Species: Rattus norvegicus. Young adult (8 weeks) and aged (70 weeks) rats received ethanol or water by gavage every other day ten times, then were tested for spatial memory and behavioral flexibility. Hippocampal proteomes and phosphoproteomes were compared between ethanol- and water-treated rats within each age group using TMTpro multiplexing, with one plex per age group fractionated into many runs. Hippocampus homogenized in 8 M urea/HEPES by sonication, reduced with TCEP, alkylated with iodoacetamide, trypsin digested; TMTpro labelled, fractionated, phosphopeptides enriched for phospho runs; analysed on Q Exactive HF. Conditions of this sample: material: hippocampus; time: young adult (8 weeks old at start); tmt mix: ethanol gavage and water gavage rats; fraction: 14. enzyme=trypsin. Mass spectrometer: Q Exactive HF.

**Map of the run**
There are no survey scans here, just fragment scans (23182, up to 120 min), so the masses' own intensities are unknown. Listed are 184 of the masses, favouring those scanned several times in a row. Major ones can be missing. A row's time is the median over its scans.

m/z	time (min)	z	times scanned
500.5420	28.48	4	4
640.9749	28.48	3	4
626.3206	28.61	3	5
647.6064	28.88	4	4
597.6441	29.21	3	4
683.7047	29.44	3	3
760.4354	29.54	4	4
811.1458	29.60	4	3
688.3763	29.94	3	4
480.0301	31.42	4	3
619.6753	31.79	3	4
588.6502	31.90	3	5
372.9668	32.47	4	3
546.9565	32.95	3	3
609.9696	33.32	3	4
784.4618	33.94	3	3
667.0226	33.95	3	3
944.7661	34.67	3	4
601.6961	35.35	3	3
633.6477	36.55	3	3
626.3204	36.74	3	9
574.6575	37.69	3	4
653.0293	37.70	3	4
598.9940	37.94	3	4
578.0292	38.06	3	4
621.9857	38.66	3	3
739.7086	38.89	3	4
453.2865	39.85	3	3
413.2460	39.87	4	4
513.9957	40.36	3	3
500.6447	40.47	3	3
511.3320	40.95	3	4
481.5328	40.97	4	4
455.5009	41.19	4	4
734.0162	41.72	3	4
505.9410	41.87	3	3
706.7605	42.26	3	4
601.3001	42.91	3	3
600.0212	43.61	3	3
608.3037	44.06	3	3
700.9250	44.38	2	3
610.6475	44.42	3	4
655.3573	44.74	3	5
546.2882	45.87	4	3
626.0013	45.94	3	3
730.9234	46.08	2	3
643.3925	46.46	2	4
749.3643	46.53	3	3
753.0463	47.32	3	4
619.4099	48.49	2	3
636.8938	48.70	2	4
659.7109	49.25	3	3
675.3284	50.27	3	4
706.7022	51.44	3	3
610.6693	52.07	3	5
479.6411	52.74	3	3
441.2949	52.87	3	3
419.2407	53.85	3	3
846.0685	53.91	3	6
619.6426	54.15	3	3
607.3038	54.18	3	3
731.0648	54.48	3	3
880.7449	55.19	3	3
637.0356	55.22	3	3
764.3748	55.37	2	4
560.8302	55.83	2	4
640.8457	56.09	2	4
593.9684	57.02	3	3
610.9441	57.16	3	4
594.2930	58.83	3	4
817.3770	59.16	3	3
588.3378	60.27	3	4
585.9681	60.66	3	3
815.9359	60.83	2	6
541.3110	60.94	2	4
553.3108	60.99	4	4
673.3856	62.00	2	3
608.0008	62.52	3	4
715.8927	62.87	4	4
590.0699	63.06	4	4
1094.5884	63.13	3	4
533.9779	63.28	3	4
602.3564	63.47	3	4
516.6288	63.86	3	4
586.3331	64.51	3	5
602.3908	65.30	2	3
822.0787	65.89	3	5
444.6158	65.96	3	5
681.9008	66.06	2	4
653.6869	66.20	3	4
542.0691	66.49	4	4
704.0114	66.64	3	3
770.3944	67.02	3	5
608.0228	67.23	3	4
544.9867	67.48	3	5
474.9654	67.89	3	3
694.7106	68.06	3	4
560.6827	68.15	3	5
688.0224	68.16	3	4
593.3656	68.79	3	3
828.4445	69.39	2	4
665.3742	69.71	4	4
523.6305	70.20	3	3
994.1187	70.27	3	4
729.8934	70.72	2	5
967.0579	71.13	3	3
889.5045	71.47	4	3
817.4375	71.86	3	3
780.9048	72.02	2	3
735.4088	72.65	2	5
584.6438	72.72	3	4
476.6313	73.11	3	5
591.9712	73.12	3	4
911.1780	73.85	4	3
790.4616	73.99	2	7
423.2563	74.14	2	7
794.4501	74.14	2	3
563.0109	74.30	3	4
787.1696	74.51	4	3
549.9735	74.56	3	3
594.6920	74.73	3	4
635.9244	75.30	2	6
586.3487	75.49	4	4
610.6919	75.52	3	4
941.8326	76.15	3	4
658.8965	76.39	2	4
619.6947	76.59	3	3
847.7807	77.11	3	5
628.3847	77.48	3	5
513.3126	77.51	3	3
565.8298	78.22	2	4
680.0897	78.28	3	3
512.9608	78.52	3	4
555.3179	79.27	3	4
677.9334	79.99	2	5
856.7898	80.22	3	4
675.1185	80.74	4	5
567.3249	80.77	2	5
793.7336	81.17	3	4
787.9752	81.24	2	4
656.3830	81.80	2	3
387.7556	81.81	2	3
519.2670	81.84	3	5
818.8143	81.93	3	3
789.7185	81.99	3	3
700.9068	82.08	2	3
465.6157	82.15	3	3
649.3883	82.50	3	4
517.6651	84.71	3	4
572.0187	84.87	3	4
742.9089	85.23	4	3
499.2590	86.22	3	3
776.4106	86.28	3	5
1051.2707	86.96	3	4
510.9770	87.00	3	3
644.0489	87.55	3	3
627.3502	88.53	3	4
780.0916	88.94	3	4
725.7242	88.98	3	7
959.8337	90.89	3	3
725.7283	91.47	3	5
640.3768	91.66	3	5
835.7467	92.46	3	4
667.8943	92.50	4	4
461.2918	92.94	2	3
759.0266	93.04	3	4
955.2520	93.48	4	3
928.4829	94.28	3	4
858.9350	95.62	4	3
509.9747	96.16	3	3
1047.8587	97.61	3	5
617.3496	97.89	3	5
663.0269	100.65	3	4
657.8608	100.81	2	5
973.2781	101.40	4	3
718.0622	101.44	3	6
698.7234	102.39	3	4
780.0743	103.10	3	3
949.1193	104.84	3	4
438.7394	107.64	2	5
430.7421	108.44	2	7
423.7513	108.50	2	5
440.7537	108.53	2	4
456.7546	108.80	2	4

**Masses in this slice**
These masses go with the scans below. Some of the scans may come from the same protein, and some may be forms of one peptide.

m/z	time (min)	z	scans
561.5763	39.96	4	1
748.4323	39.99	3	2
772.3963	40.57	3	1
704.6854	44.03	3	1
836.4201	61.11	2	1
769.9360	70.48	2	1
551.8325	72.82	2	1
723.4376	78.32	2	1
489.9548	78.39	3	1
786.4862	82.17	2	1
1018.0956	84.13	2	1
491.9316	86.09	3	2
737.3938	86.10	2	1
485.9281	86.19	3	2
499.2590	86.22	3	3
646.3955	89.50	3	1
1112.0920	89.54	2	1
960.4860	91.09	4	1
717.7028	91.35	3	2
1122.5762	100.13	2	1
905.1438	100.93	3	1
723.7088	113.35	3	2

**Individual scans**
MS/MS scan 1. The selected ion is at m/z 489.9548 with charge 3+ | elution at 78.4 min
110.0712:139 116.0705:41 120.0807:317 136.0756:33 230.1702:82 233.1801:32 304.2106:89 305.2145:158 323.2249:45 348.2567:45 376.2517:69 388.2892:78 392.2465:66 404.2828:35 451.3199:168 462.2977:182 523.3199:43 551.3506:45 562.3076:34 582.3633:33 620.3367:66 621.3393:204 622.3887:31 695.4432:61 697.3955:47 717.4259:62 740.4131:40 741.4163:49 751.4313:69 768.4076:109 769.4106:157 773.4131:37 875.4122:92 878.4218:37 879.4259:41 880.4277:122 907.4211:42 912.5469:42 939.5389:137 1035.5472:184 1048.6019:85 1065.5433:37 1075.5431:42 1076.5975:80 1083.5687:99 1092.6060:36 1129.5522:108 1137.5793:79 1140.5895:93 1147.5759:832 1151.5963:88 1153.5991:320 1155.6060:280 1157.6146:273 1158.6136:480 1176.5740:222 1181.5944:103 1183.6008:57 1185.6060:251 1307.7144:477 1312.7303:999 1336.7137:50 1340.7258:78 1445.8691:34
Candidates, best first: {"(+304.21)-AFVELMK(+304.21) with a sodium ion in place of a proton (+21.982 Da) (unlocalised)": "40%"}
Fragment matches:
* 451.3199 = y1 +K(+304.21)
* 582.3633 = y2 +M
* 695.4432 = y3 +L
* 1092.6060 = y6 +FVE(+21.98)
* 376.2517 = b1 +(+304.21)-A
* 523.3199 = b2 +F
* 622.3887 = b3 +V
* 773.4131 = b4 +E(+21.98)
* 348.2567 = a1
* 120.0807 = imm(F)
* 305.2145 = whole tag

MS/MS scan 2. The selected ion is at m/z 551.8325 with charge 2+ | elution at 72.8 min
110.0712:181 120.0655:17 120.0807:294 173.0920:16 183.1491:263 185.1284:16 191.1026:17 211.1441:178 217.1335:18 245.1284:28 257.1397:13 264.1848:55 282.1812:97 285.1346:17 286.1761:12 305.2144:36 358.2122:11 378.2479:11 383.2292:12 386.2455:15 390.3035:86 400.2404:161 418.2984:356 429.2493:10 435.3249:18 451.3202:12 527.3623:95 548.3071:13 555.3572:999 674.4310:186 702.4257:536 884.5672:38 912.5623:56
Candidates, best first: {"(+304.21)-IHFPLAT": "99%"}
Fragment matches:
* 120.0655 = y1 +T
* 191.1026 = y2 +A
* 548.3071 = y5 +FPL
* 418.2984 = b1 +(+304.21)-I
* 555.3572 = b2 +H
* 702.4257 = b3 +F
* 400.2404 = b4²⁺ +P
* 912.5623 = b5 +L
* 173.0920 = y2-H2O
* 286.1761 = y3-H2O
* 383.2292 = y4-H2O
* 390.3035 = a1
* 527.3623 = a2
* 674.4310 = a3
* 884.5672 = a5
* 183.1491 = int PL-CO
* 185.1284 = int LA
* 211.1441 = int PL
* 217.1335 = int FP-CO
* 245.1284 = int FP
* 257.1397 = int HF-CO
* 282.1812 = int PLA
* 285.1346 = int HF
* 358.2122 = int FPL
* 429.2493 = int FPLA
* 110.0712 = imm(H)
* 120.0807 = imm(F)
* 305.2144 = whole tag

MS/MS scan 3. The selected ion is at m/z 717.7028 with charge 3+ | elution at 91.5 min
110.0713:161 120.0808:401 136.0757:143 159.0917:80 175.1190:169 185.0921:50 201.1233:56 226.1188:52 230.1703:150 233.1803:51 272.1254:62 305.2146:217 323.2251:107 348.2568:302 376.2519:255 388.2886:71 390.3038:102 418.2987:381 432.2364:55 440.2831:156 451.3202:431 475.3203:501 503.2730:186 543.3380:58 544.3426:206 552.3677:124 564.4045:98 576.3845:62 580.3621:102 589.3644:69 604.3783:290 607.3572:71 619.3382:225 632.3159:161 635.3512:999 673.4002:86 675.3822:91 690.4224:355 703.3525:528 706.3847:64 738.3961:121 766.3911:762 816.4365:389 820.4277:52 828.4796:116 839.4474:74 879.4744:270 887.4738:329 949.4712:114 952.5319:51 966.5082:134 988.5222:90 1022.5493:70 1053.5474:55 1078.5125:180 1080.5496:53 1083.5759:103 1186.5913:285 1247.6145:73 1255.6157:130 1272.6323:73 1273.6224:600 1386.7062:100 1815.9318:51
Candidates, best first: {"(+304.21)-AVC(+57.02)MLSNT(-18.01)TAIAEAWAR": "85%"}
Fragment matches:
* 175.1190 = y1 +R
* 432.2364 = y3 +WA
* 503.2730 = y4 +A
* 632.3159 = y5 +E
* 703.3525 = y6 +A
* 816.4365 = y7 +I
* 887.4738 = y8 +A
* 988.5222 = y9 +T
* 1272.6323 = y12 +SNT(-18.01)
* 376.2519 = b1 +(+304.21)-A
* 475.3203 = b2 +V
* 635.3512 = b3 +C(+57.02)
* 766.3911 = b4 +M
* 879.4744 = b5 +L
* 966.5082 = b6 +S
* 1080.5496 = b7 +N
* 1053.5474 = y10-H2O
* 1255.6157 = y12-NH3
* 1247.6145 = b9-NH3
* 348.2568 = a1
* 607.3572 = a3
* 738.3961 = a4
* 185.0921 = int T(-18.01)T
* 201.1233 = int LS
* 272.1254 = int AEA
* 159.0917 = imm(W)
* 305.2146 = whole tag

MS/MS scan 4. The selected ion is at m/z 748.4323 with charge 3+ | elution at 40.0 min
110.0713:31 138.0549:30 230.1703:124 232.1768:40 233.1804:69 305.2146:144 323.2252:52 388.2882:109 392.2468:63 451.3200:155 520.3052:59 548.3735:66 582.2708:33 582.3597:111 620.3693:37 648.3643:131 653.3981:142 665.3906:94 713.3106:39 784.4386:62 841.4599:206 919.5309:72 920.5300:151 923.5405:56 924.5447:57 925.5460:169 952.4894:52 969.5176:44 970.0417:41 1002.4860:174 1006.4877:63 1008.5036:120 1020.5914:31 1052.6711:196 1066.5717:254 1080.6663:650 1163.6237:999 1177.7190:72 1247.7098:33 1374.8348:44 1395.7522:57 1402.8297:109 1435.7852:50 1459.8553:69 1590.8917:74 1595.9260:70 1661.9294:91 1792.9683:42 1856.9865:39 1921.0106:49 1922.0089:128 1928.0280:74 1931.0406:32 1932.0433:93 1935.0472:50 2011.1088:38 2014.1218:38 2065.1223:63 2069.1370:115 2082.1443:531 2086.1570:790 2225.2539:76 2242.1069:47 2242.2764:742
Candidates, best first: {"(+304.21)-SQQK(+304.21)PPQGMAMK(+304.21)": "99%"}
Fragment matches:
* 451.3200 = y1 +K(+304.21)
* 582.3597 = y2 +M
* 653.3981 = y3 +A
* 784.4386 = y4 +M
* 841.4599 = y5 +G
* 969.5176 = y6 +Q
* 1066.5717 = y7 +P
* 1163.6237 = y8 +P
* 1595.9260 = y9 +K(+304.21)
* 392.2468 = b1 +(+304.21)-S
* 520.3052 = b2 +Q
* 648.3643 = b3 +Q
* 1080.6663 = b4 +K(+304.21)
* 1177.7190 = b5 +P
* 1402.8297 = b7 +PQ
* 1459.8553 = b8 +G
* 1590.8917 = b9 +M
* 1661.9294 = b10 +A
* 1792.9683 = b11 +M
* 952.4894 = y6-NH3
* 620.3693 = a3
* 1052.6711 = a4
* 1374.8348 = a7
* 582.2708 = int PPQGMA
* 305.2146 = whole tag

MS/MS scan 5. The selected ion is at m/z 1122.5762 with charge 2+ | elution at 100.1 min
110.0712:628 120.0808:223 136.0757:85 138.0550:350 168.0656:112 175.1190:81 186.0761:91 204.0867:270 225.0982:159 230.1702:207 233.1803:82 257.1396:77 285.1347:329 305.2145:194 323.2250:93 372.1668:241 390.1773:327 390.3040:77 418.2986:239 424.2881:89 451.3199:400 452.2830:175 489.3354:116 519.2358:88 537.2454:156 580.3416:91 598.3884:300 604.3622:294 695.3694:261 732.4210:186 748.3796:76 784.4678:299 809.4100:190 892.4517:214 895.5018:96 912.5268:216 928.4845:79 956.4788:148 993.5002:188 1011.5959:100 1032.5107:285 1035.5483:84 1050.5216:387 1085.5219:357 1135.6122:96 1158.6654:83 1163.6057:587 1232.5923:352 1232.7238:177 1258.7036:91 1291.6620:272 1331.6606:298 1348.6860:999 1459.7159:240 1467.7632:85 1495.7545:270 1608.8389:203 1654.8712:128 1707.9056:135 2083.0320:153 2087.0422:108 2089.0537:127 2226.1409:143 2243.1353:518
Candidates, best first: {"(+304.21)-LADQC(+57.02)TGLQGFLVFHSF": "99%"}
Fragment matches:
* 390.1773 = y3 +HSF
* 537.2454 = y4 +F
* 418.2986 = b1 +(+304.21)-L
* 489.3354 = b2 +A
* 604.3622 = b3 +D
* 732.4210 = b4 +Q
* 892.4517 = b5 +C(+57.02)
* 993.5002 = b6 +T
* 1050.5216 = b7 +G
* 1163.6057 = b8 +L
* 1291.6620 = b9 +Q
* 1348.6860 = b10 +G
* 1495.7545 = b11 +F
* 1608.8389 = b12 +L
* 1707.9056 = b13 +V
* 372.1668 = y3-H2O
* 519.2358 = y4-H2O
* 1032.5107 = b7-H2O
* 1331.6606 = b10-NH3
* 390.3040 = a1
* 1135.6122 = a8
* 1467.7632 = a11
* 225.0982 = int HS
* 257.1396 = int FH-CO
* 285.1347 = int FH
* 110.0712 = imm(H)
* 120.0808 = imm(F)
* 305.2145 = whole tag

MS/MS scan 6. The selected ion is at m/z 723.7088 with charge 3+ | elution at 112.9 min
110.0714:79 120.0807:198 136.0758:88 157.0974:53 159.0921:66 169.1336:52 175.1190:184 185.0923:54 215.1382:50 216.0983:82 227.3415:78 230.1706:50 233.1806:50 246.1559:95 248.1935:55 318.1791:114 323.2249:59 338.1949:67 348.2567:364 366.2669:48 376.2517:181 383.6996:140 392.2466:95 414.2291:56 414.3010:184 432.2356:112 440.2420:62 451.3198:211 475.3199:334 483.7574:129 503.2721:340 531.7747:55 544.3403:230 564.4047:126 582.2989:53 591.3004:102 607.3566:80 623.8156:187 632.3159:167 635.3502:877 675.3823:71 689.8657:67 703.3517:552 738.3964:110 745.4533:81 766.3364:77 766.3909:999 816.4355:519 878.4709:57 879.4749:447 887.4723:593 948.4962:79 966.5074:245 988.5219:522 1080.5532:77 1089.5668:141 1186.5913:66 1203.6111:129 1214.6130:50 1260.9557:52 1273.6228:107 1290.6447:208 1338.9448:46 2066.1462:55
Relative to scan 3, this peptide measures about 18.02 Da heavier. Recurring here: that scan's y1, y3, y4, y5, y6, y7, y8 and y9. Shifted by that mass: scan 3's y12 to 1290.6447.
Candidates, best first: {"(+304.21)-AVC(+57.02)MLSNTTAIAEAWAR": "99%"}
Fragment matches:
* 175.1190 = y1 +R
* 246.1559 = y2 +A
* 432.2356 = y3 +W
* 503.2721 = y4 +A
* 632.3159 = y5 +E
* 703.3517 = y6 +A
* 816.4355 = y7 +I
* 887.4723 = y8 +A
* 988.5219 = y9 +T
* 1089.5668 = y10 +T
* 1203.6111 = y11 +N
* 1290.6447 = y12 +S
* 376.2517 = b1 +(+304.21)-A
* 475.3199 = b2 +V
* 635.3502 = b3 +C(+57.02)
* 766.3909 = b4 +M
* 879.4749 = b5 +L
* 966.5074 = b6 +S
* 1080.5532 = b7 +N
* 1186.5913 = y11-NH3
* 1273.6228 = y12-NH3
* 948.4962 = b6-H2O
* 348.2567 = a1
* 607.3566 = a3
* 738.3964 = a4
* 216.0983 = int NT
* 159.0921 = imm(W)

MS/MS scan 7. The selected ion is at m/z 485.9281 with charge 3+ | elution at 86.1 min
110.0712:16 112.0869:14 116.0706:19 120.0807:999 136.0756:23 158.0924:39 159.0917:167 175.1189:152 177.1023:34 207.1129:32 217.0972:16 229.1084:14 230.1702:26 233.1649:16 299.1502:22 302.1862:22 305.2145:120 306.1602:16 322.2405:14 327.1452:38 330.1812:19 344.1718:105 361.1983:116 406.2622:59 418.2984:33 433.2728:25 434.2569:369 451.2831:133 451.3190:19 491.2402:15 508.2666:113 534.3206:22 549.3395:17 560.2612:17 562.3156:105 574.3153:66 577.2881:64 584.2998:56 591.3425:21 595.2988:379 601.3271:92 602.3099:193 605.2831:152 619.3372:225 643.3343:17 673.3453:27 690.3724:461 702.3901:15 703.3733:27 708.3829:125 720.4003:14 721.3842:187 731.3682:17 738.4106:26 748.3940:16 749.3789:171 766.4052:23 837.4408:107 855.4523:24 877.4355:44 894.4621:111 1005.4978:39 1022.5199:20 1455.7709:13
Candidates, best first: {"(+304.21)-EQGFLS(-18.01)FWR": "75%"}
Fragment matches:
* 175.1189 = y1 +R
* 361.1983 = y2 +W
* 508.2666 = y3 +F
* 577.2881 = y4 +S(-18.01)
* 690.3724 = y5 +L
* 837.4408 = y6 +F
* 894.4621 = y7 +G
* 1022.5199 = y8 +Q
* 434.2569 = b1 +(+304.21)-E
* 562.3156 = b2 +Q
* 619.3372 = b3 +G
* 766.4052 = b4 +F
* 158.0924 = y1-NH3
* 344.1718 = y2-NH3
* 491.2402 = y3-NH3
* 560.2612 = y4-NH3
* 673.3453 = y5-NH3
* 877.4355 = y7-NH3
* 1005.4978 = y8-NH3
* 601.3271 = b3-H2O
* 602.3099 = b3-NH3
* 748.3940 = b4-H2O
* 749.3789 = b4-NH3
* 406.2622 = a1
* 534.3206 = a2
* 591.3425 = a3
* 738.4106 = a4
* 1455.7709 = precursor
* 217.0972 = int S(-18.01)F
* 330.1812 = int FLS(-18.01)
* 112.0869 = imm(R-NH3)
* 120.0807 = imm(F)
* 159.0917 = imm(W)
* 305.2145 = whole tag

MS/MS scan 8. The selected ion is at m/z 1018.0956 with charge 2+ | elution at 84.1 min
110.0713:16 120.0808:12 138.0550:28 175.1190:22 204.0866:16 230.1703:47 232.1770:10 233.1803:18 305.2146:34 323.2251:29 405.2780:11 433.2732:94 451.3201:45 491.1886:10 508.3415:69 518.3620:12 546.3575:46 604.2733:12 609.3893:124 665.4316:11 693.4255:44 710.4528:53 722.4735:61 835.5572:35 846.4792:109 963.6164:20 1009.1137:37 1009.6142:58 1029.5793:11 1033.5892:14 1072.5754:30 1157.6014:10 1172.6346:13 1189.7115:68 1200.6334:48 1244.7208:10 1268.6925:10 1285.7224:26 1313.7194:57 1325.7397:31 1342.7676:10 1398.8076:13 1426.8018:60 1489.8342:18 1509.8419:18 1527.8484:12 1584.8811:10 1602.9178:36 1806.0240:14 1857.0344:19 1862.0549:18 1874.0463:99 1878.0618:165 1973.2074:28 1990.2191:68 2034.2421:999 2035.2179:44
Candidates, best first: {"(+304.21)-QLFH(+15.99)PEQLITGK(+304.21)": "90%"}
Fragment matches:
* 451.3201 = y1 +K(+304.21)
* 508.3415 = y2 +G
* 609.3893 = y3 +T
* 722.4735 = y4 +I
* 835.5572 = y5 +L
* 963.6164 = y6 +Q
* 1189.7115 = y8 +PE
* 1342.7676 = y9 +H(+15.99)
* 1489.8342 = y10 +F
* 1602.9178 = y11 +L
* 433.2732 = b1 +(+304.21)-Q
* 546.3575 = b2 +L
* 693.4255 = b3 +F
* 846.4792 = b4 +H(+15.99)
* 1072.5754 = b6 +PE
* 1200.6334 = b7 +Q
* 1313.7194 = b8 +L
* 1426.8018 = b9 +I
* 1527.8484 = b10 +T
* 1584.8811 = b11 +G
* 1325.7397 = y9-NH3
* 1509.8419 = b10-H2O
* 405.2780 = a1
* 518.3620 = a2
* 665.4316 = a3
* 1172.6346 = a7
* 1285.7224 = a8
* 1398.8076 = a9
* 110.0713 = imm(H)
* 120.0808 = imm(F)
* 305.2146 = whole tag

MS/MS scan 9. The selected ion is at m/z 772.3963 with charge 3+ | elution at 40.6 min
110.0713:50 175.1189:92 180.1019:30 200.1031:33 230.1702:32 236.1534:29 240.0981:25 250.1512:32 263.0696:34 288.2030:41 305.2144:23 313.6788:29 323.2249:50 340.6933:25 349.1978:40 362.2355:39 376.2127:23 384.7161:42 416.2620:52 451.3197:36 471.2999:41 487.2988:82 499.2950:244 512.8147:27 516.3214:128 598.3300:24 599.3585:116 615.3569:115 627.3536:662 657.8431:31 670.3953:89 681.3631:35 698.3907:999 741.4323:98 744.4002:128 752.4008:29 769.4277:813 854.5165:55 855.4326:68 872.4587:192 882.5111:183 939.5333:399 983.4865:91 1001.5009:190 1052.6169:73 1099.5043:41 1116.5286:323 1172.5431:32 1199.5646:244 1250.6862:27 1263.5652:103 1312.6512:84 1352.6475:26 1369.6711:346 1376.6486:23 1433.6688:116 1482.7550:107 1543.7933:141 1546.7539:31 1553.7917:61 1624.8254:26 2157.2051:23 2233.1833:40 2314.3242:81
Candidates, best first: {"(+304.21)-GHQAALGLM(+15.99)DEQEQAQLR": "99%"}
Fragment matches:
* 175.1189 = y1 +R
* 288.2030 = y2 +L
* 416.2620 = y3 +Q
* 487.2988 = y4 +A
* 615.3569 = y5 +Q
* 744.4002 = y6 +E
* 872.4587 = y7 +Q
* 1001.5009 = y8 +E
* 1116.5286 = y9 +D
* 1263.5652 = y10 +M(+15.99)
* 1376.6486 = y11 +L
* 1433.6688 = y12 +G
* 1546.7539 = y13 +L
* 362.2355 = b1 +(+304.21)-G
* 499.2950 = b2 +H
* 250.1512 = b2²⁺
* 627.3536 = b3 +Q
* 698.3907 = b4 +A
* 769.4277 = b5 +A
* 882.5111 = b6 +L
* 939.5333 = b7 +G
* 1052.6169 = b8 +L
* 657.8431 = b10²⁺ +M(+15.99)D
* 598.3300 = y5-NH3
* 855.4326 = y7-NH3
* 983.4865 = y8-H2O
* 1099.5043 = y9-NH3
* 1199.5646 = y10-CH4SO
* 1312.6512 = y11-CH4SO
* 1369.6711 = y12-CH4SO
* 1482.7550 = y13-CH4SO
* 1553.7917 = y14-CH4SO
* 1624.8254 = y15-CH4SO
* 681.3631 = b4-NH3
* 340.6933 = b4-H2O²⁺
* 752.4008 = b5-NH3
* 376.2127 = b5-H2O²⁺
* 1250.6862 = b10-CH4SO
* 471.2999 = a2
* 599.3585 = a3
* 670.3953 = a4
* 741.4323 = a5
* 854.5165 = a6
* 200.1031 = int QA
* 263.0696 = int M(+15.99)D
* 110.0713 = imm(H)
* 305.2144 = whole tag

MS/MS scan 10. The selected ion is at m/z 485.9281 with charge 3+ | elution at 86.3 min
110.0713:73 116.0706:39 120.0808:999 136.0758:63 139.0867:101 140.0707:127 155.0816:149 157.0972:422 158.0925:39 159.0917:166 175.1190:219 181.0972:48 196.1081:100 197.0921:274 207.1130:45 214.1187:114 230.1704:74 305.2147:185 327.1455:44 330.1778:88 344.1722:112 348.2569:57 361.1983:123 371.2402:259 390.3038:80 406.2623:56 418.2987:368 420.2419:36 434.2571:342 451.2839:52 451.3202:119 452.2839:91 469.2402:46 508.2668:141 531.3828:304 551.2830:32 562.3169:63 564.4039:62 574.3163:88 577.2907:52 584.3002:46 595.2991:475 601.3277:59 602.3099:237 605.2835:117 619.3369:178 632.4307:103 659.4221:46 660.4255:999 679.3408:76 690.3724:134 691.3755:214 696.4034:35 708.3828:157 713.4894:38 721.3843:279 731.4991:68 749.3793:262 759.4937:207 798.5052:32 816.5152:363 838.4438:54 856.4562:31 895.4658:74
Candidates, best first: no reliable match

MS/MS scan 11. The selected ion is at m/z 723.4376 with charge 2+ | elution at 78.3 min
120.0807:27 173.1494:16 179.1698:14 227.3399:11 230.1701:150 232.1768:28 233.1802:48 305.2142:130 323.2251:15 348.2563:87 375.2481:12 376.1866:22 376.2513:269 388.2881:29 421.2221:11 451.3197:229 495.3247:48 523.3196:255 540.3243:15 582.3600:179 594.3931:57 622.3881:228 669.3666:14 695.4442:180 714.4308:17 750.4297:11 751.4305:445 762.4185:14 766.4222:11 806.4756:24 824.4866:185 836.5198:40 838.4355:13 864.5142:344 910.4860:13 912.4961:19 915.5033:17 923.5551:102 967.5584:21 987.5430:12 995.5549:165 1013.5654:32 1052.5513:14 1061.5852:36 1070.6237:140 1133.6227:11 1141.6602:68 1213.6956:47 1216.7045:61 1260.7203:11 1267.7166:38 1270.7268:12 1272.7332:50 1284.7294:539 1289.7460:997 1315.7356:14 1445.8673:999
Candidates, best first: {"(+304.21)-AFVELMK(+304.21)": "99%"}
Fragment matches:
* 451.3197 = y1 +K(+304.21)
* 582.3600 = y2 +M
* 695.4442 = y3 +L
* 824.4866 = y4 +E
* 923.5551 = y5 +V
* 1070.6237 = y6 +F
* 376.2513 = b1 +(+304.21)-A
* 523.3196 = b2 +F
* 622.3881 = b3 +V
* 751.4305 = b4 +E
* 864.5142 = b5 +L
* 995.5549 = b6 +M
* 806.4756 = y4-H2O
* 348.2563 = a1
* 495.3247 = a2
* 594.3931 = a3
* 836.5198 = a5
* 967.5584 = a6
* 714.4308 = precursor-H2O²⁺
* 1445.8673 = precursor
* 376.1866 = int FVE
* 120.0807 = imm(F)
* 305.2142 = whole tag

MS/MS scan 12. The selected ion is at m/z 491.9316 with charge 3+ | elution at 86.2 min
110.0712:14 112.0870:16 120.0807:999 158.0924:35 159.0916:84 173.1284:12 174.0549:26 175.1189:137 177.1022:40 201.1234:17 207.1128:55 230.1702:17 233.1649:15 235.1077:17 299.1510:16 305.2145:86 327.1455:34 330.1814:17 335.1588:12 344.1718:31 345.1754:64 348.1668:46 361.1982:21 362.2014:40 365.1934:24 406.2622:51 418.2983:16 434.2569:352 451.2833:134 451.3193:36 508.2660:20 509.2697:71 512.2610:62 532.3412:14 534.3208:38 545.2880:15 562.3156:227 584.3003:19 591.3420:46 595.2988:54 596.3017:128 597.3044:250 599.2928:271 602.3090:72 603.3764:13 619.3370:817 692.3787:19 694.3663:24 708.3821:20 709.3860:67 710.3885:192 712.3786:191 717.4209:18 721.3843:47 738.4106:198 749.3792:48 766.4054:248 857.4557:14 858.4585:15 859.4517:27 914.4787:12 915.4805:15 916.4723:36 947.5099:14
Candidates, best first: {"(+304.21)-EQGFLSFWR": "99%"}
Fragment matches:
* 175.1189 = y1 +R
* 361.1982 = y2 +W
* 508.2660 = y3 +F
* 595.2988 = y4 +S
* 708.3821 = y5 +L
* 434.2569 = b1 +(+304.21)-E
* 562.3156 = b2 +Q
* 619.3370 = b3 +G
* 766.4054 = b4 +F
* 158.0924 = y1-NH3
* 344.1718 = y2-NH3
* 512.2610 = y8-NH3²⁺
* 545.2880 = b2-NH3
* 602.3090 = b3-NH3
* 749.3792 = b4-NH3
* 406.2622 = a1
* 534.3208 = a2
* 591.3420 = a3
* 738.4106 = a4
* 173.1284 = int LS-CO
* 201.1234 = int LS
* 207.1128 = int SF-CO
* 235.1077 = int SF
* 112.0870 = imm(R-NH3)
* 120.0807 = imm(F)
* 159.0916 = imm(W)
* 305.2145 = whole tag

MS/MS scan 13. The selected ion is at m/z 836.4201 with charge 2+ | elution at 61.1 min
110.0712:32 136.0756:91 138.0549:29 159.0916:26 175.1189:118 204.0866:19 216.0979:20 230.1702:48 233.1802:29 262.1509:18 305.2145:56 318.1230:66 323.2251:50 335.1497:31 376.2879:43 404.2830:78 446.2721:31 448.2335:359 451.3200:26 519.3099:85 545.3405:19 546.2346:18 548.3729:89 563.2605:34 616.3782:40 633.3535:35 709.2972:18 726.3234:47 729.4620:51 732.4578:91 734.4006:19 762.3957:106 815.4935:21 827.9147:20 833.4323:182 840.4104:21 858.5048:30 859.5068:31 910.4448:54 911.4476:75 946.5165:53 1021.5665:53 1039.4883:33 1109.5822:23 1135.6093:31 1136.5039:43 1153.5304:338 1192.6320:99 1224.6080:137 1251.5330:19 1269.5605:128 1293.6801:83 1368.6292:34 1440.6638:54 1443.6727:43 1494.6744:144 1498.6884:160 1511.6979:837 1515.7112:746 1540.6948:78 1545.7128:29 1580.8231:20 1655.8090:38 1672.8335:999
Candidates, best first: {"(+304.21)-VDNEAIYDIC(+57.02)R": "99%"}
Fragment matches:
* 175.1189 = y1 +R
* 335.1497 = y2 +C(+57.02)
* 448.2335 = y3 +I
* 563.2605 = y4 +D
* 726.3234 = y5 +Y
* 910.4448 = y7 +AI
* 1039.4883 = y8 +E
* 1153.5304 = y9 +N
* 404.2830 = b1 +(+304.21)-V
* 519.3099 = b2 +D
* 633.3535 = b3 +N
* 762.3957 = b4 +E
* 833.4323 = b5 +A
* 946.5165 = b6 +I
* 1109.5822 = b7 +Y
* 1224.6080 = b8 +D
* 318.1230 = y2-NH3
* 546.2346 = y4-NH3
* 709.2972 = y5-NH3
* 1136.5039 = y9-NH3
* 1251.5330 = y10-NH3
* 376.2879 = a1
* 734.4006 = a4
* 827.9147 = precursor-NH3²⁺
* 136.0756 = imm(Y)
* 305.2145 = whole tag

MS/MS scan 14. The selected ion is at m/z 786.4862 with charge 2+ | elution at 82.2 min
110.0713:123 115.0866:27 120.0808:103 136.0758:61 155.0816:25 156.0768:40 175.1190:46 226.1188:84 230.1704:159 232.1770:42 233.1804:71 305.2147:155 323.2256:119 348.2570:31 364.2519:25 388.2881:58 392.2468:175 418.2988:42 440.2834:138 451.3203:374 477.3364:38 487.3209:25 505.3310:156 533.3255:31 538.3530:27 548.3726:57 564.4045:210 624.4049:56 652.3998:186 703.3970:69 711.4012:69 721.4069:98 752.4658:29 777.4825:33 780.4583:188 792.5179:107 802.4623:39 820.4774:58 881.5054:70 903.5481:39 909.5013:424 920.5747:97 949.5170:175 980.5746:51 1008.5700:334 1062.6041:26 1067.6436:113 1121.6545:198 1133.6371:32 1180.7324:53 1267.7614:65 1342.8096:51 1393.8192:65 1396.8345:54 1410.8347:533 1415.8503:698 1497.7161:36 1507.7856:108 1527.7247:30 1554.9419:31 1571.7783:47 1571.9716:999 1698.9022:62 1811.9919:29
Candidates, best first: {"(+304.21)-SLFQEVLK(+304.21)": "99%"}
Fragment matches:
* 451.3203 = y1 +K(+304.21)
* 564.4045 = y2 +L
* 792.5179 = y4 +EV
* 920.5747 = y5 +Q
* 1067.6436 = y6 +F
* 1180.7324 = y7 +L
* 392.2468 = b1 +(+304.21)-S
* 505.3310 = b2 +L
* 652.3998 = b3 +F
* 780.4583 = b4 +Q
* 909.5013 = b5 +E
* 1008.5700 = b6 +V
* 1121.6545 = b7 +L
* 903.5481 = y5-NH3
* 487.3209 = b2-H2O
* 364.2519 = a1
* 477.3364 = a2
* 624.4049 = a3
* 752.4658 = a4
* 881.5054 = a5
* 980.5746 = a6
* 777.4825 = precursor-H2O²⁺
* 1571.9716 = precursor
* 120.0808 = imm(F)
* 305.2147 = whole tag

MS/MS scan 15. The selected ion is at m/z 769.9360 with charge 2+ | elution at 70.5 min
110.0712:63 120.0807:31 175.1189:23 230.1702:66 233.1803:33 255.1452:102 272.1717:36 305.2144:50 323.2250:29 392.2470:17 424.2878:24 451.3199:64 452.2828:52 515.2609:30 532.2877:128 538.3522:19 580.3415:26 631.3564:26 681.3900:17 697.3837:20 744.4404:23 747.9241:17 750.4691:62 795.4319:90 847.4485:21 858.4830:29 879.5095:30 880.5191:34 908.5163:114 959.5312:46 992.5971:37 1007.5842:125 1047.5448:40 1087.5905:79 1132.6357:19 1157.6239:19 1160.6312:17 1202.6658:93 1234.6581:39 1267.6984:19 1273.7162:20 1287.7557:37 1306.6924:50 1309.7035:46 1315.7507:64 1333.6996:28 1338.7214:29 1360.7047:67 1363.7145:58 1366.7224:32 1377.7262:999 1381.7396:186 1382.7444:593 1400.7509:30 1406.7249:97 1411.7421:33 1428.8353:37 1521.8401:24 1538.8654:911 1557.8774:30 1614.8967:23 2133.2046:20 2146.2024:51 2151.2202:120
Candidates, best first: {"(+304.21)-FQTNLVPYPR": "99%"}
Fragment matches:
* 175.1189 = y1 +R
* 272.1717 = y2 +P
* 532.2877 = y4 +PY
* 631.3564 = y5 +V
* 744.4404 = y6 +L
* 858.4830 = y7 +N
* 959.5312 = y8 +T
* 1087.5905 = y9 +Q
* 452.2828 = b1 +(+304.21)-F
* 580.3415 = b2 +Q
* 681.3900 = b3 +T
* 795.4319 = b4 +N
* 908.5163 = b5 +L
* 1007.5842 = b6 +V
* 1267.6984 = b8 +PY
* 255.1452 = y2-NH3
* 515.2609 = y4-NH3
* 424.2878 = a1
* 880.5191 = a5
* 1538.8654 = precursor
* 120.0807 = imm(F)
* 305.2144 = whole tag

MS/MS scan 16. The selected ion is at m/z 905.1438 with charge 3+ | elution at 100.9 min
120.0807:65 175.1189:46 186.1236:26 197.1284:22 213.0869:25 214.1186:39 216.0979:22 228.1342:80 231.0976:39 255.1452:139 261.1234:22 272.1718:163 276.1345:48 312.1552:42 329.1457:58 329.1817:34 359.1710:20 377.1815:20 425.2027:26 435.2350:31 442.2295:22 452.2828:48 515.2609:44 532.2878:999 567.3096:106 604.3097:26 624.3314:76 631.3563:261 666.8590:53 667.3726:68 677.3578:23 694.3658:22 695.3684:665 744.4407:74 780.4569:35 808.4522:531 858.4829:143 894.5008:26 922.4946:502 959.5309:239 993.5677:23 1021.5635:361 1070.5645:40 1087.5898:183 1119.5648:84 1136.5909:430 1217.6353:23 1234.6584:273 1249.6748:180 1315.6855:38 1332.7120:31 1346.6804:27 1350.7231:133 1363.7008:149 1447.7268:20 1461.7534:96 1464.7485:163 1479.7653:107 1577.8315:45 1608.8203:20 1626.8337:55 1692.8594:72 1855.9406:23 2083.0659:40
Against scan 15, the neutral mass is about 1174.55 Da heavier. Recurring here: that scan's y1, y2, y4, y5, y6, y7, y8 and y9. Moved by the same mass: scan 15's b3 to 1855.9406 (b14 here), b5 to 2083.0659 (b16 here).
Candidates, best first: {"(+304.21)-FDGALNVDLTEFQTNLVPYPR": "99%"}
Fragment matches:
* 175.1189 = y1 +R
* 272.1718 = y2 +P
* 435.2350 = y3 +Y
* 532.2878 = y4 +P
* 631.3563 = y5 +V
* 744.4407 = y6 +L
* 858.4829 = y7 +N
* 959.5309 = y8 +T
* 1087.5898 = y9 +Q
* 1234.6584 = y10 +F
* 1363.7008 = y11 +E
* 1464.7485 = y12 +T
* 1577.8315 = y13 +L
* 1692.8594 = y14 +D
* 452.2828 = b1 +(+304.21)-F
* 567.3096 = b2 +D
* 624.3314 = b3 +G
* 695.3684 = b4 +A
* 808.4522 = b5 +L
* 922.4946 = b6 +N
* 1021.5635 = b7 +V
* 1136.5909 = b8 +D
* 1249.6748 = b9 +L
* 1350.7231 = b10 +T
* 1479.7653 = b11 +E
* 1626.8337 = b12 +F
* 1855.9406 = b14 +QT
* 2083.0659 = b16 +NL
* 255.1452 = y2-NH3
* 515.2609 = y4-NH3
* 1070.5645 = y9-NH3
* 1217.6353 = y10-NH3
* 1346.6804 = y11-NH3
* 1447.7268 = y12-NH3
* 677.3578 = b4-H2O
* 1119.5648 = b8-NH3
* 1332.7120 = b10-H2O
* 1461.7534 = b11-H2O
* 1608.8203 = b12-H2O
* 667.3726 = a4
* 780.4569 = a5
* 894.5008 = a6
* 993.5677 = a7
* 186.1236 = int NV-CO
* 197.1284 = int VP
* 213.0869 = int TE-H2O
* 214.1186 = int NV
* 216.0979 = int TN
* 228.1342 = int LN
* 231.0976 = int TE
* 261.1234 = int PY
* 276.1345 = int FQ
* 329.1457 = int NVD
* 329.1817 = int TNL
* 359.1710 = int FQT-H2O
* 377.1815 = int FQT
* 442.2295 = int LNVD
* 120.0807 = imm(F)

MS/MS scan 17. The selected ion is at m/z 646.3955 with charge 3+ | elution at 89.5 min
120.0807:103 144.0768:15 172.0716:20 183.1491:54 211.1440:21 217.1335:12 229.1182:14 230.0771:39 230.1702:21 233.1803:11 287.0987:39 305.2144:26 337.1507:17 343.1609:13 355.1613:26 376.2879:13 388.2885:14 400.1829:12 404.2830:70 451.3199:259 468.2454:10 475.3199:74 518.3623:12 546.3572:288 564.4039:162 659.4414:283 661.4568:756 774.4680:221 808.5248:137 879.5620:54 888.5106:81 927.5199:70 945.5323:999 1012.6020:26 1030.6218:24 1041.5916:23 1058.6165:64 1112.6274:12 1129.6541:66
Candidates, best first: {"(+304.21)-VAAIDNGLAFPLK(+304.21)": "99%"}
Fragment matches:
* 451.3199 = y1 +K(+304.21)
* 564.4039 = y2 +L
* 661.4568 = y3 +P
* 808.5248 = y4 +F
* 879.5620 = y5 +A
* 404.2830 = b1 +(+304.21)-V
* 475.3199 = b2 +A
* 546.3572 = b3 +A
* 659.4414 = b4 +I
* 774.4680 = b5 +D
* 888.5106 = b6 +N
* 945.5323 = b7 +G
* 1058.6165 = b8 +L
* 1129.6541 = b9 +A
* 927.5199 = b7-H2O
* 1041.5916 = b8-NH3
* 1112.6274 = b9-NH3
* 376.2879 = a1
* 518.3623 = a3
* 1030.6218 = a8
* 144.0768 = int NG-CO
* 172.0716 = int NG
* 183.1491 = int PL-CO
* 211.1440 = int PL
* 229.1182 = int ID
* 230.0771 = int DN
* 287.0987 = int DNG
* 343.1609 = int IDN
* 400.1829 = int IDNG
* 120.0807 = imm(F)
* 305.2144 = whole tag

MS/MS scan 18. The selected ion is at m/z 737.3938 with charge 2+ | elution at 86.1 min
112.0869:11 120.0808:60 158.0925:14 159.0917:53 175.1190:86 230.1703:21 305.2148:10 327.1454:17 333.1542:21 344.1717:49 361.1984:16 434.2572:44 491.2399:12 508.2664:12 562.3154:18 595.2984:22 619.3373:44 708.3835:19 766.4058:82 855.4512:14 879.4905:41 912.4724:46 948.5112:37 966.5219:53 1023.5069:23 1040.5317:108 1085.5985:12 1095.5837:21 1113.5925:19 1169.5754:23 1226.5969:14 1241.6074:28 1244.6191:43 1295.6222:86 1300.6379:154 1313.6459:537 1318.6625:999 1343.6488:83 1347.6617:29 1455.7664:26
Same neutral mass as scan 12, in a different charge state and at about the same time. The peaks in common include scan 12's b2, b3, b4, y1, y2, y3, y4 and y5.
Candidates, best first: {"(+304.21)-EQGFLSFWR": "99%"}
Fragment matches:
* 175.1190 = y1 +R
* 361.1984 = y2 +W
* 508.2664 = y3 +F
* 595.2984 = y4 +S
* 708.3835 = y5 +L
* 855.4512 = y6 +F
* 912.4724 = y7 +G
* 1040.5317 = y8 +Q
* 434.2572 = b1 +(+304.21)-E
* 562.3154 = b2 +Q
* 619.3373 = b3 +G
* 766.4058 = b4 +F
* 879.4905 = b5 +L
* 966.5219 = b6 +S
* 1113.5925 = b7 +F
* 158.0925 = y1-NH3
* 344.1717 = y2-NH3
* 491.2399 = y3-NH3
* 1023.5069 = y8-NH3
* 948.5112 = b6-H2O
* 1095.5837 = b7-H2O
* 1085.5985 = a7
* 333.1542 = int QGF
* 112.0869 = imm(R-NH3)
* 120.0808 = imm(F)
* 159.0917 = imm(W)
* 305.2148 = whole tag

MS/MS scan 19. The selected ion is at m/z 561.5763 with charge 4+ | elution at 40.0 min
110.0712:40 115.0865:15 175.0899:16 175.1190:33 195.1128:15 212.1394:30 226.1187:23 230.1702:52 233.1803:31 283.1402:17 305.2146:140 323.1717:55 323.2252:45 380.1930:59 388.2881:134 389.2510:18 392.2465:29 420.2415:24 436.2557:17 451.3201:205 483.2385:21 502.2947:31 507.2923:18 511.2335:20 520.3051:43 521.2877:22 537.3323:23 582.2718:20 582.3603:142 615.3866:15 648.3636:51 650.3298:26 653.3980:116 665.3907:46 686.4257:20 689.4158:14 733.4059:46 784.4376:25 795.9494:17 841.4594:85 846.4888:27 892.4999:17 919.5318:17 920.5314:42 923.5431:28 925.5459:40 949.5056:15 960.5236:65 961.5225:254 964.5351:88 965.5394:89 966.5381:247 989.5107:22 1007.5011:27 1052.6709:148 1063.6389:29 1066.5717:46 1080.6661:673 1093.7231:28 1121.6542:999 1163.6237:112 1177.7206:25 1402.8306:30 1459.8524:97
Same neutral mass as scan 4, in a different charge state and at about the same time. Recurring here: scan 4's b8, y1, y2, y3, y4, y5, y7 and y8.
Candidates, best first: {"(+304.21)-SQQK(+304.21)PPQGMAMK(+304.21)": "99%"}
Fragment matches:
* 451.3201 = y1 +K(+304.21)
* 582.3603 = y2 +M
* 653.3980 = y3 +A
* 784.4376 = y4 +M
* 841.4594 = y5 +G
* 1066.5717 = y7 +PQ
* 1163.6237 = y8 +P
* 392.2465 = b1 +(+304.21)-S
* 520.3051 = b2 +Q
* 648.3636 = b3 +Q
* 1080.6661 = b4 +K(+304.21)
* 1177.7206 = b5 +P
* 1402.8306 = b7 +PQ
* 1459.8524 = b8 +G
* 795.9494 = b9²⁺ +M
* 502.2947 = b2-H2O
* 1063.6389 = b4-NH3
* 1052.6709 = a4
* 283.1402 = int PQG
* 323.1717 = int PPQ
* 380.1930 = int PPQG
* 511.2335 = int PPQGM
* 582.2718 = int PPQGMA
* 305.2146 = whole tag

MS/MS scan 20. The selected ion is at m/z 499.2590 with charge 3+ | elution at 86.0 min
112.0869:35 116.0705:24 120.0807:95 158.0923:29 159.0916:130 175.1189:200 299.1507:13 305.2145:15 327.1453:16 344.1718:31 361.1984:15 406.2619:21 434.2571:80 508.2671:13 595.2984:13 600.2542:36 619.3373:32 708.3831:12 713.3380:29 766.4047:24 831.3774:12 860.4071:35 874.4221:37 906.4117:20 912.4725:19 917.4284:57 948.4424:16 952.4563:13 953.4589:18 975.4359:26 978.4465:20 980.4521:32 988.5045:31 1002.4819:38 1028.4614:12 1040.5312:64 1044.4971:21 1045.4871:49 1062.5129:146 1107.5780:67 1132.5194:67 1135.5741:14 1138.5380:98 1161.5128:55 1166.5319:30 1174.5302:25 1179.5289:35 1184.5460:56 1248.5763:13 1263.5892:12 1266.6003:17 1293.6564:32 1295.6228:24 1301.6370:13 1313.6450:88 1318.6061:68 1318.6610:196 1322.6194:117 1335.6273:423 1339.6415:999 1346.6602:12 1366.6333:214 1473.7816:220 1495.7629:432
Candidates, best first: {"(+304.21)-EQGFLSFWR + a sodium ion in place of a proton (+21.982 Da) (site open)": "40%"}
Fragment matches:
* 175.1189 = y1 +R
* 361.1984 = y2 +W
* 508.2671 = y3 +F
* 595.2984 = y4 +S
* 708.3831 = y5 +L
* 912.4725 = y7 +GF
* 1040.5312 = y8 +Q
* 988.5045 = b6
* 1135.5741 = b7 +F
* 158.0923 = y1-NH3
* 344.1718 = y2-NH3
* 1107.5780 = a7
* 1495.7629 = precursor
* 112.0869 = imm(R-NH3)
* 120.0807 = imm(F)
* 159.0916 = imm(W)
* 305.2145 = whole tag

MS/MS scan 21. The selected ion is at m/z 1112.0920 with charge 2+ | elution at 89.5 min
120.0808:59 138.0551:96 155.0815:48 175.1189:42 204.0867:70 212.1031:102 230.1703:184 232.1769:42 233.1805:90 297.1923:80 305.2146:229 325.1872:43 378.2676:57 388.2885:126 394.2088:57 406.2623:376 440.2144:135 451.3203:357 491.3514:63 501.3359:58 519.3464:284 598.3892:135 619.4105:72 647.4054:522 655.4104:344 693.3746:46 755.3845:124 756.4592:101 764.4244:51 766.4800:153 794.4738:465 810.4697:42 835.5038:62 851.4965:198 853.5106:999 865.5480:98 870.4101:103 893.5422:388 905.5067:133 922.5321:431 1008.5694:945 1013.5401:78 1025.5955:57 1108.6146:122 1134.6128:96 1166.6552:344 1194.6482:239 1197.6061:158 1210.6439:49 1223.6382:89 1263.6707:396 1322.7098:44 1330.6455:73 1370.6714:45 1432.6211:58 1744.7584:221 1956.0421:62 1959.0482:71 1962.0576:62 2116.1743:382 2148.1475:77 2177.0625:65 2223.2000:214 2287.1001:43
Candidates, best first: {"(+304.21)-TIQFVDW(+15.99)C(+57.02)PTGFK(+304.21)": "90%"}
Fragment matches:
* 451.3203 = y1 +K(+304.21)
* 598.3892 = y2 +F
* 655.4104 = y3 +G
* 756.4592 = y4 +T
* 853.5106 = y5 +P
* 1013.5401 = y6 +C(+57.02)
* 1330.6455 = y8 +DW(+15.99)
* 406.2623 = b1 +(+304.21)-T
* 519.3464 = b2 +I
* 647.4054 = b3 +Q
* 794.4738 = b4 +F
* 893.5422 = b5 +V
* 1008.5694 = b6 +D
* 1210.6439 = b7 +W(+15.99)
* 1370.6714 = b8 +C(+57.02)
* 835.5038 = y5-H2O
* 1197.6061 = y7-H2O
* 501.3359 = b2-H2O
* 378.2676 = a1
* 491.3514 = a2
* 619.4105 = a3
* 766.4800 = a4
* 865.5480 = a5
* 120.0808 = imm(F)
* 305.2146 = whole tag

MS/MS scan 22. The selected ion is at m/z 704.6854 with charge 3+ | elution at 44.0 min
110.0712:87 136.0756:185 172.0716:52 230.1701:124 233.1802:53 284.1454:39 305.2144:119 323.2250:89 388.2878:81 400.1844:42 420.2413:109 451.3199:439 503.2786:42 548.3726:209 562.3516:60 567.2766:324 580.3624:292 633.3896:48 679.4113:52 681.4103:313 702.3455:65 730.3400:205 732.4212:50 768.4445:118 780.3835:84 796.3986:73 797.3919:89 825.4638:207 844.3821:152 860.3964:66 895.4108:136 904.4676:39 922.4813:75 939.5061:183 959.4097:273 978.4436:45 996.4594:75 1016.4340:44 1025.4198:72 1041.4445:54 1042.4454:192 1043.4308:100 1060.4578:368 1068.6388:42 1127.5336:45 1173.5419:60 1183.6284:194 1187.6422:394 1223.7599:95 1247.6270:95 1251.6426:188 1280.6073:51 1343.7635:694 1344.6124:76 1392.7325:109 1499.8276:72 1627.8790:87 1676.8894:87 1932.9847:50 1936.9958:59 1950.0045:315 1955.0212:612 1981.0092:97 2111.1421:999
Candidates, best first: {"(+304.21)-DM(+15.99)YNDTLNGSTEK(+304.21)": "99%"}
Fragment matches:
* 451.3199 = y1 +K(+304.21)
* 580.3624 = y2 +E
* 681.4103 = y3 +T
* 768.4445 = y4 +S
* 825.4638 = y5 +G
* 939.5061 = y6 +N
* 420.2413 = b1 +(+304.21)-D
* 567.2766 = b2 +M(+15.99)
* 730.3400 = b3 +Y
* 844.3821 = b4 +N
* 959.4097 = b5 +D
* 1060.4578 = b6 +T
* 1173.5419 = b7 +L
* 1344.6124 = b9 +NG
* 562.3516 = y2-H2O
* 922.4813 = y6-NH3
* 1251.6426 = y9-NH3
* 503.2786 = b2-CH4SO
* 780.3835 = b4-CH4SO
* 895.4108 = b5-CH4SO
* 996.4594 = b6-CH4SO
* 1042.4454 = b6-H2O
* 1043.4308 = b6-NH3
* 1280.6073 = b9-CH4SO
* 702.3455 = a3
* 172.0716 = int NG
* 136.0756 = imm(Y)
* 305.2144 = whole tag

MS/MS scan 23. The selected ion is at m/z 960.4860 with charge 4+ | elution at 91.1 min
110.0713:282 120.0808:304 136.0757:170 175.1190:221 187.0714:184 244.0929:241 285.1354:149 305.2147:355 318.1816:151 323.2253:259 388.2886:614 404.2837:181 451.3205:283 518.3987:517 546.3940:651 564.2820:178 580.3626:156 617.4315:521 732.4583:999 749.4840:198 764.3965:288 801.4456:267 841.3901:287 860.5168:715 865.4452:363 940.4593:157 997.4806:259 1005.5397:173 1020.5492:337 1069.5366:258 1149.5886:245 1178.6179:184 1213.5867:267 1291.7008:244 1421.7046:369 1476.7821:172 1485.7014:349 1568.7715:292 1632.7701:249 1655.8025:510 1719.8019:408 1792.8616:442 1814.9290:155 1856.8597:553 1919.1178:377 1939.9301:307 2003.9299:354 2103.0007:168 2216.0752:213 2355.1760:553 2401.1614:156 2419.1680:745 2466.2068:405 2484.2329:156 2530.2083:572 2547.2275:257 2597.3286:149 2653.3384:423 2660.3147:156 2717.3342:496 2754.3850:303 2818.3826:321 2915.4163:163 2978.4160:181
Candidates, best first: {"K(+304.21)LADQC(+57.02)TGLQGFLVFHSFGGGTGSGFTSLLM(+15.99)ER": "99%"}
Fragment matches:
* 175.1190 = y1 +R
* 564.2820 = y4 +LM(+15.99)E
* 764.3965 = y6 +SL
* 865.4452 = y7 +T
* 1069.5366 = y9 +GF
* 1213.5867 = y11 +GS
* 1485.7014 = y15
* 1632.7701 = y16 +F
* 1719.8019 = y17 +S
* 1856.8597 = y18 +H
* 2003.9299 = y19 +F
* 2103.0007 = y20 +V
* 2216.0752 = y21 +L
* 940.4593 = y27³⁺
* 546.3940 = b2 +K(+304.21)L
* 617.4315 = b3 +A
* 732.4583 = b4 +D
* 860.5168 = b5 +Q
* 1020.5492 = b6 +C(+57.02)
* 1178.6179 = b8 +TG
* 1291.7008 = b9 +L
* 1476.7821 = b11 +QG
* 801.4456 = y7-CH4SO
* 1005.5397 = y9-CH4SO
* 1149.5886 = y11-CH4SO
* 1421.7046 = y15-CH4SO
* 1568.7715 = y16-CH4SO
* 1655.8025 = y17-CH4SO
* 1792.8616 = y18-CH4SO
* 1939.9301 = y19-CH4SO
* 2484.2329 = y24-CH4SO
* 2530.2083 = y24-H2O
* 2597.3286 = y25-CH4SO
* 2915.4163 = y28-CH4SO
* 518.3987 = a2
* 187.0714 = int AD
* 244.0929 = int DQ
* 285.1354 = int FH
* 318.1816 = int GFL
* 110.0713 = imm(H)
* 120.0808 = imm(F)
* 305.2147 = whole tag

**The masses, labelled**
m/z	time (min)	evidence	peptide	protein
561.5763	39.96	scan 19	(+304.21)-SQQK(+304.21)PPQGMAMK(+304.21)	Pgm3
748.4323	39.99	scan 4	(+304.21)-SQQK(+304.21)PPQGMAMK(+304.21)	Pgm3
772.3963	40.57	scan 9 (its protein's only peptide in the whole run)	(+304.21)-GHQAALGLM(+15.99)DEQEQAQLR	Scrn2 (rests on one peptide)
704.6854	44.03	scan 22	(+304.21)-DM(+15.99)YNDTLNGSTEK(+304.21)	Qki
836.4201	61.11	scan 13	(+304.21)-VDNEAIYDIC(+57.02)R	Tuba1a (or a close relative)
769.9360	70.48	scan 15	(+304.21)-FQTNLVPYPR	Tuba1a (or a close relative)
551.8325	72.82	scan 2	(+304.21)-IHFPLAT	Tuba1a (or a close relative)
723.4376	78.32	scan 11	(+304.21)-AFVELMK(+304.21)	Pgm3
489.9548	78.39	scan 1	(+304.21)-AFVELMK(+304.21), carrying a sodium ion in place of a proton (+21.982 Da) at an undetermined site (only a guess)	Pgm3, if the peptide is right
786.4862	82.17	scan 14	(+304.21)-SLFQEVLK(+304.21)	Tmem177
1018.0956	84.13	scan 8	(+304.21)-QLFH(+15.99)PEQLITGK(+304.21)	Tuba1a (or a close relative)
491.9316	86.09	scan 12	(+304.21)-EQGFLSFWR	Slc25a4
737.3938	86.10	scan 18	(+304.21)-EQGFLSFWR	Slc25a4
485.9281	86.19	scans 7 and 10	(+304.21)-EQGFLS(-18.01)FWR (uncertain)	Slc25a4, if the peptide is right
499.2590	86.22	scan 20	(+304.21)-EQGFLSFWR with a sodium ion in place of a proton (+21.982 Da); the site is not settled (only a guess)	Slc25a4, if the peptide is right
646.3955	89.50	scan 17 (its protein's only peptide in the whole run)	(+304.21)-VAAIDNGLAFPLK(+304.21)	Pi4k2a (rests on one peptide)
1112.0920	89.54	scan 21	(+304.21)-TIQFVDW(+15.99)C(+57.02)PTGFK(+304.21)	Tuba1a (or a close relative)
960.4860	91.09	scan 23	K(+304.21)LADQC(+57.02)TGLQGFLVFHSFGGGTGSGFTSLLM(+15.99)ER	Tuba1a (or a close relative)
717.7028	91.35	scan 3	(+304.21)-AVC(+57.02)MLSNT(-18.01)TAIAEAWAR	Tuba1a (or a close relative)
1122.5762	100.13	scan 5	(+304.21)-LADQC(+57.02)TGLQGFLVFHSF	Tuba1a (or a close relative)
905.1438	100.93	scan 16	(+304.21)-FDGALNVDLTEFQTNLVPYPR	Tuba1a (or a close relative)
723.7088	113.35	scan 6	(+304.21)-AVC(+57.02)MLSNTTAIAEAWAR	Tuba1a (or a close relative)

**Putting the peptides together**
- Scans 2, 3, 5, 6, 8, 13, 15, 16, 21 and 23: 9 peptides of Tubulin alpha-1A chain (Tuba1a, P68370). These scans cover residues 85-96, 124-156, 204-214, 244-271, 340-352 and 374-390 of its 451 residues. Each could also come from a close relative.
- Scans 4, 11 and 19: 2 peptides of Phosphoacetylglucosamine mutase (Pgm3, A6I1U8). These scans cover residues 190-196 and 256-267 of its 552 residues. Scan 1 may belong here too.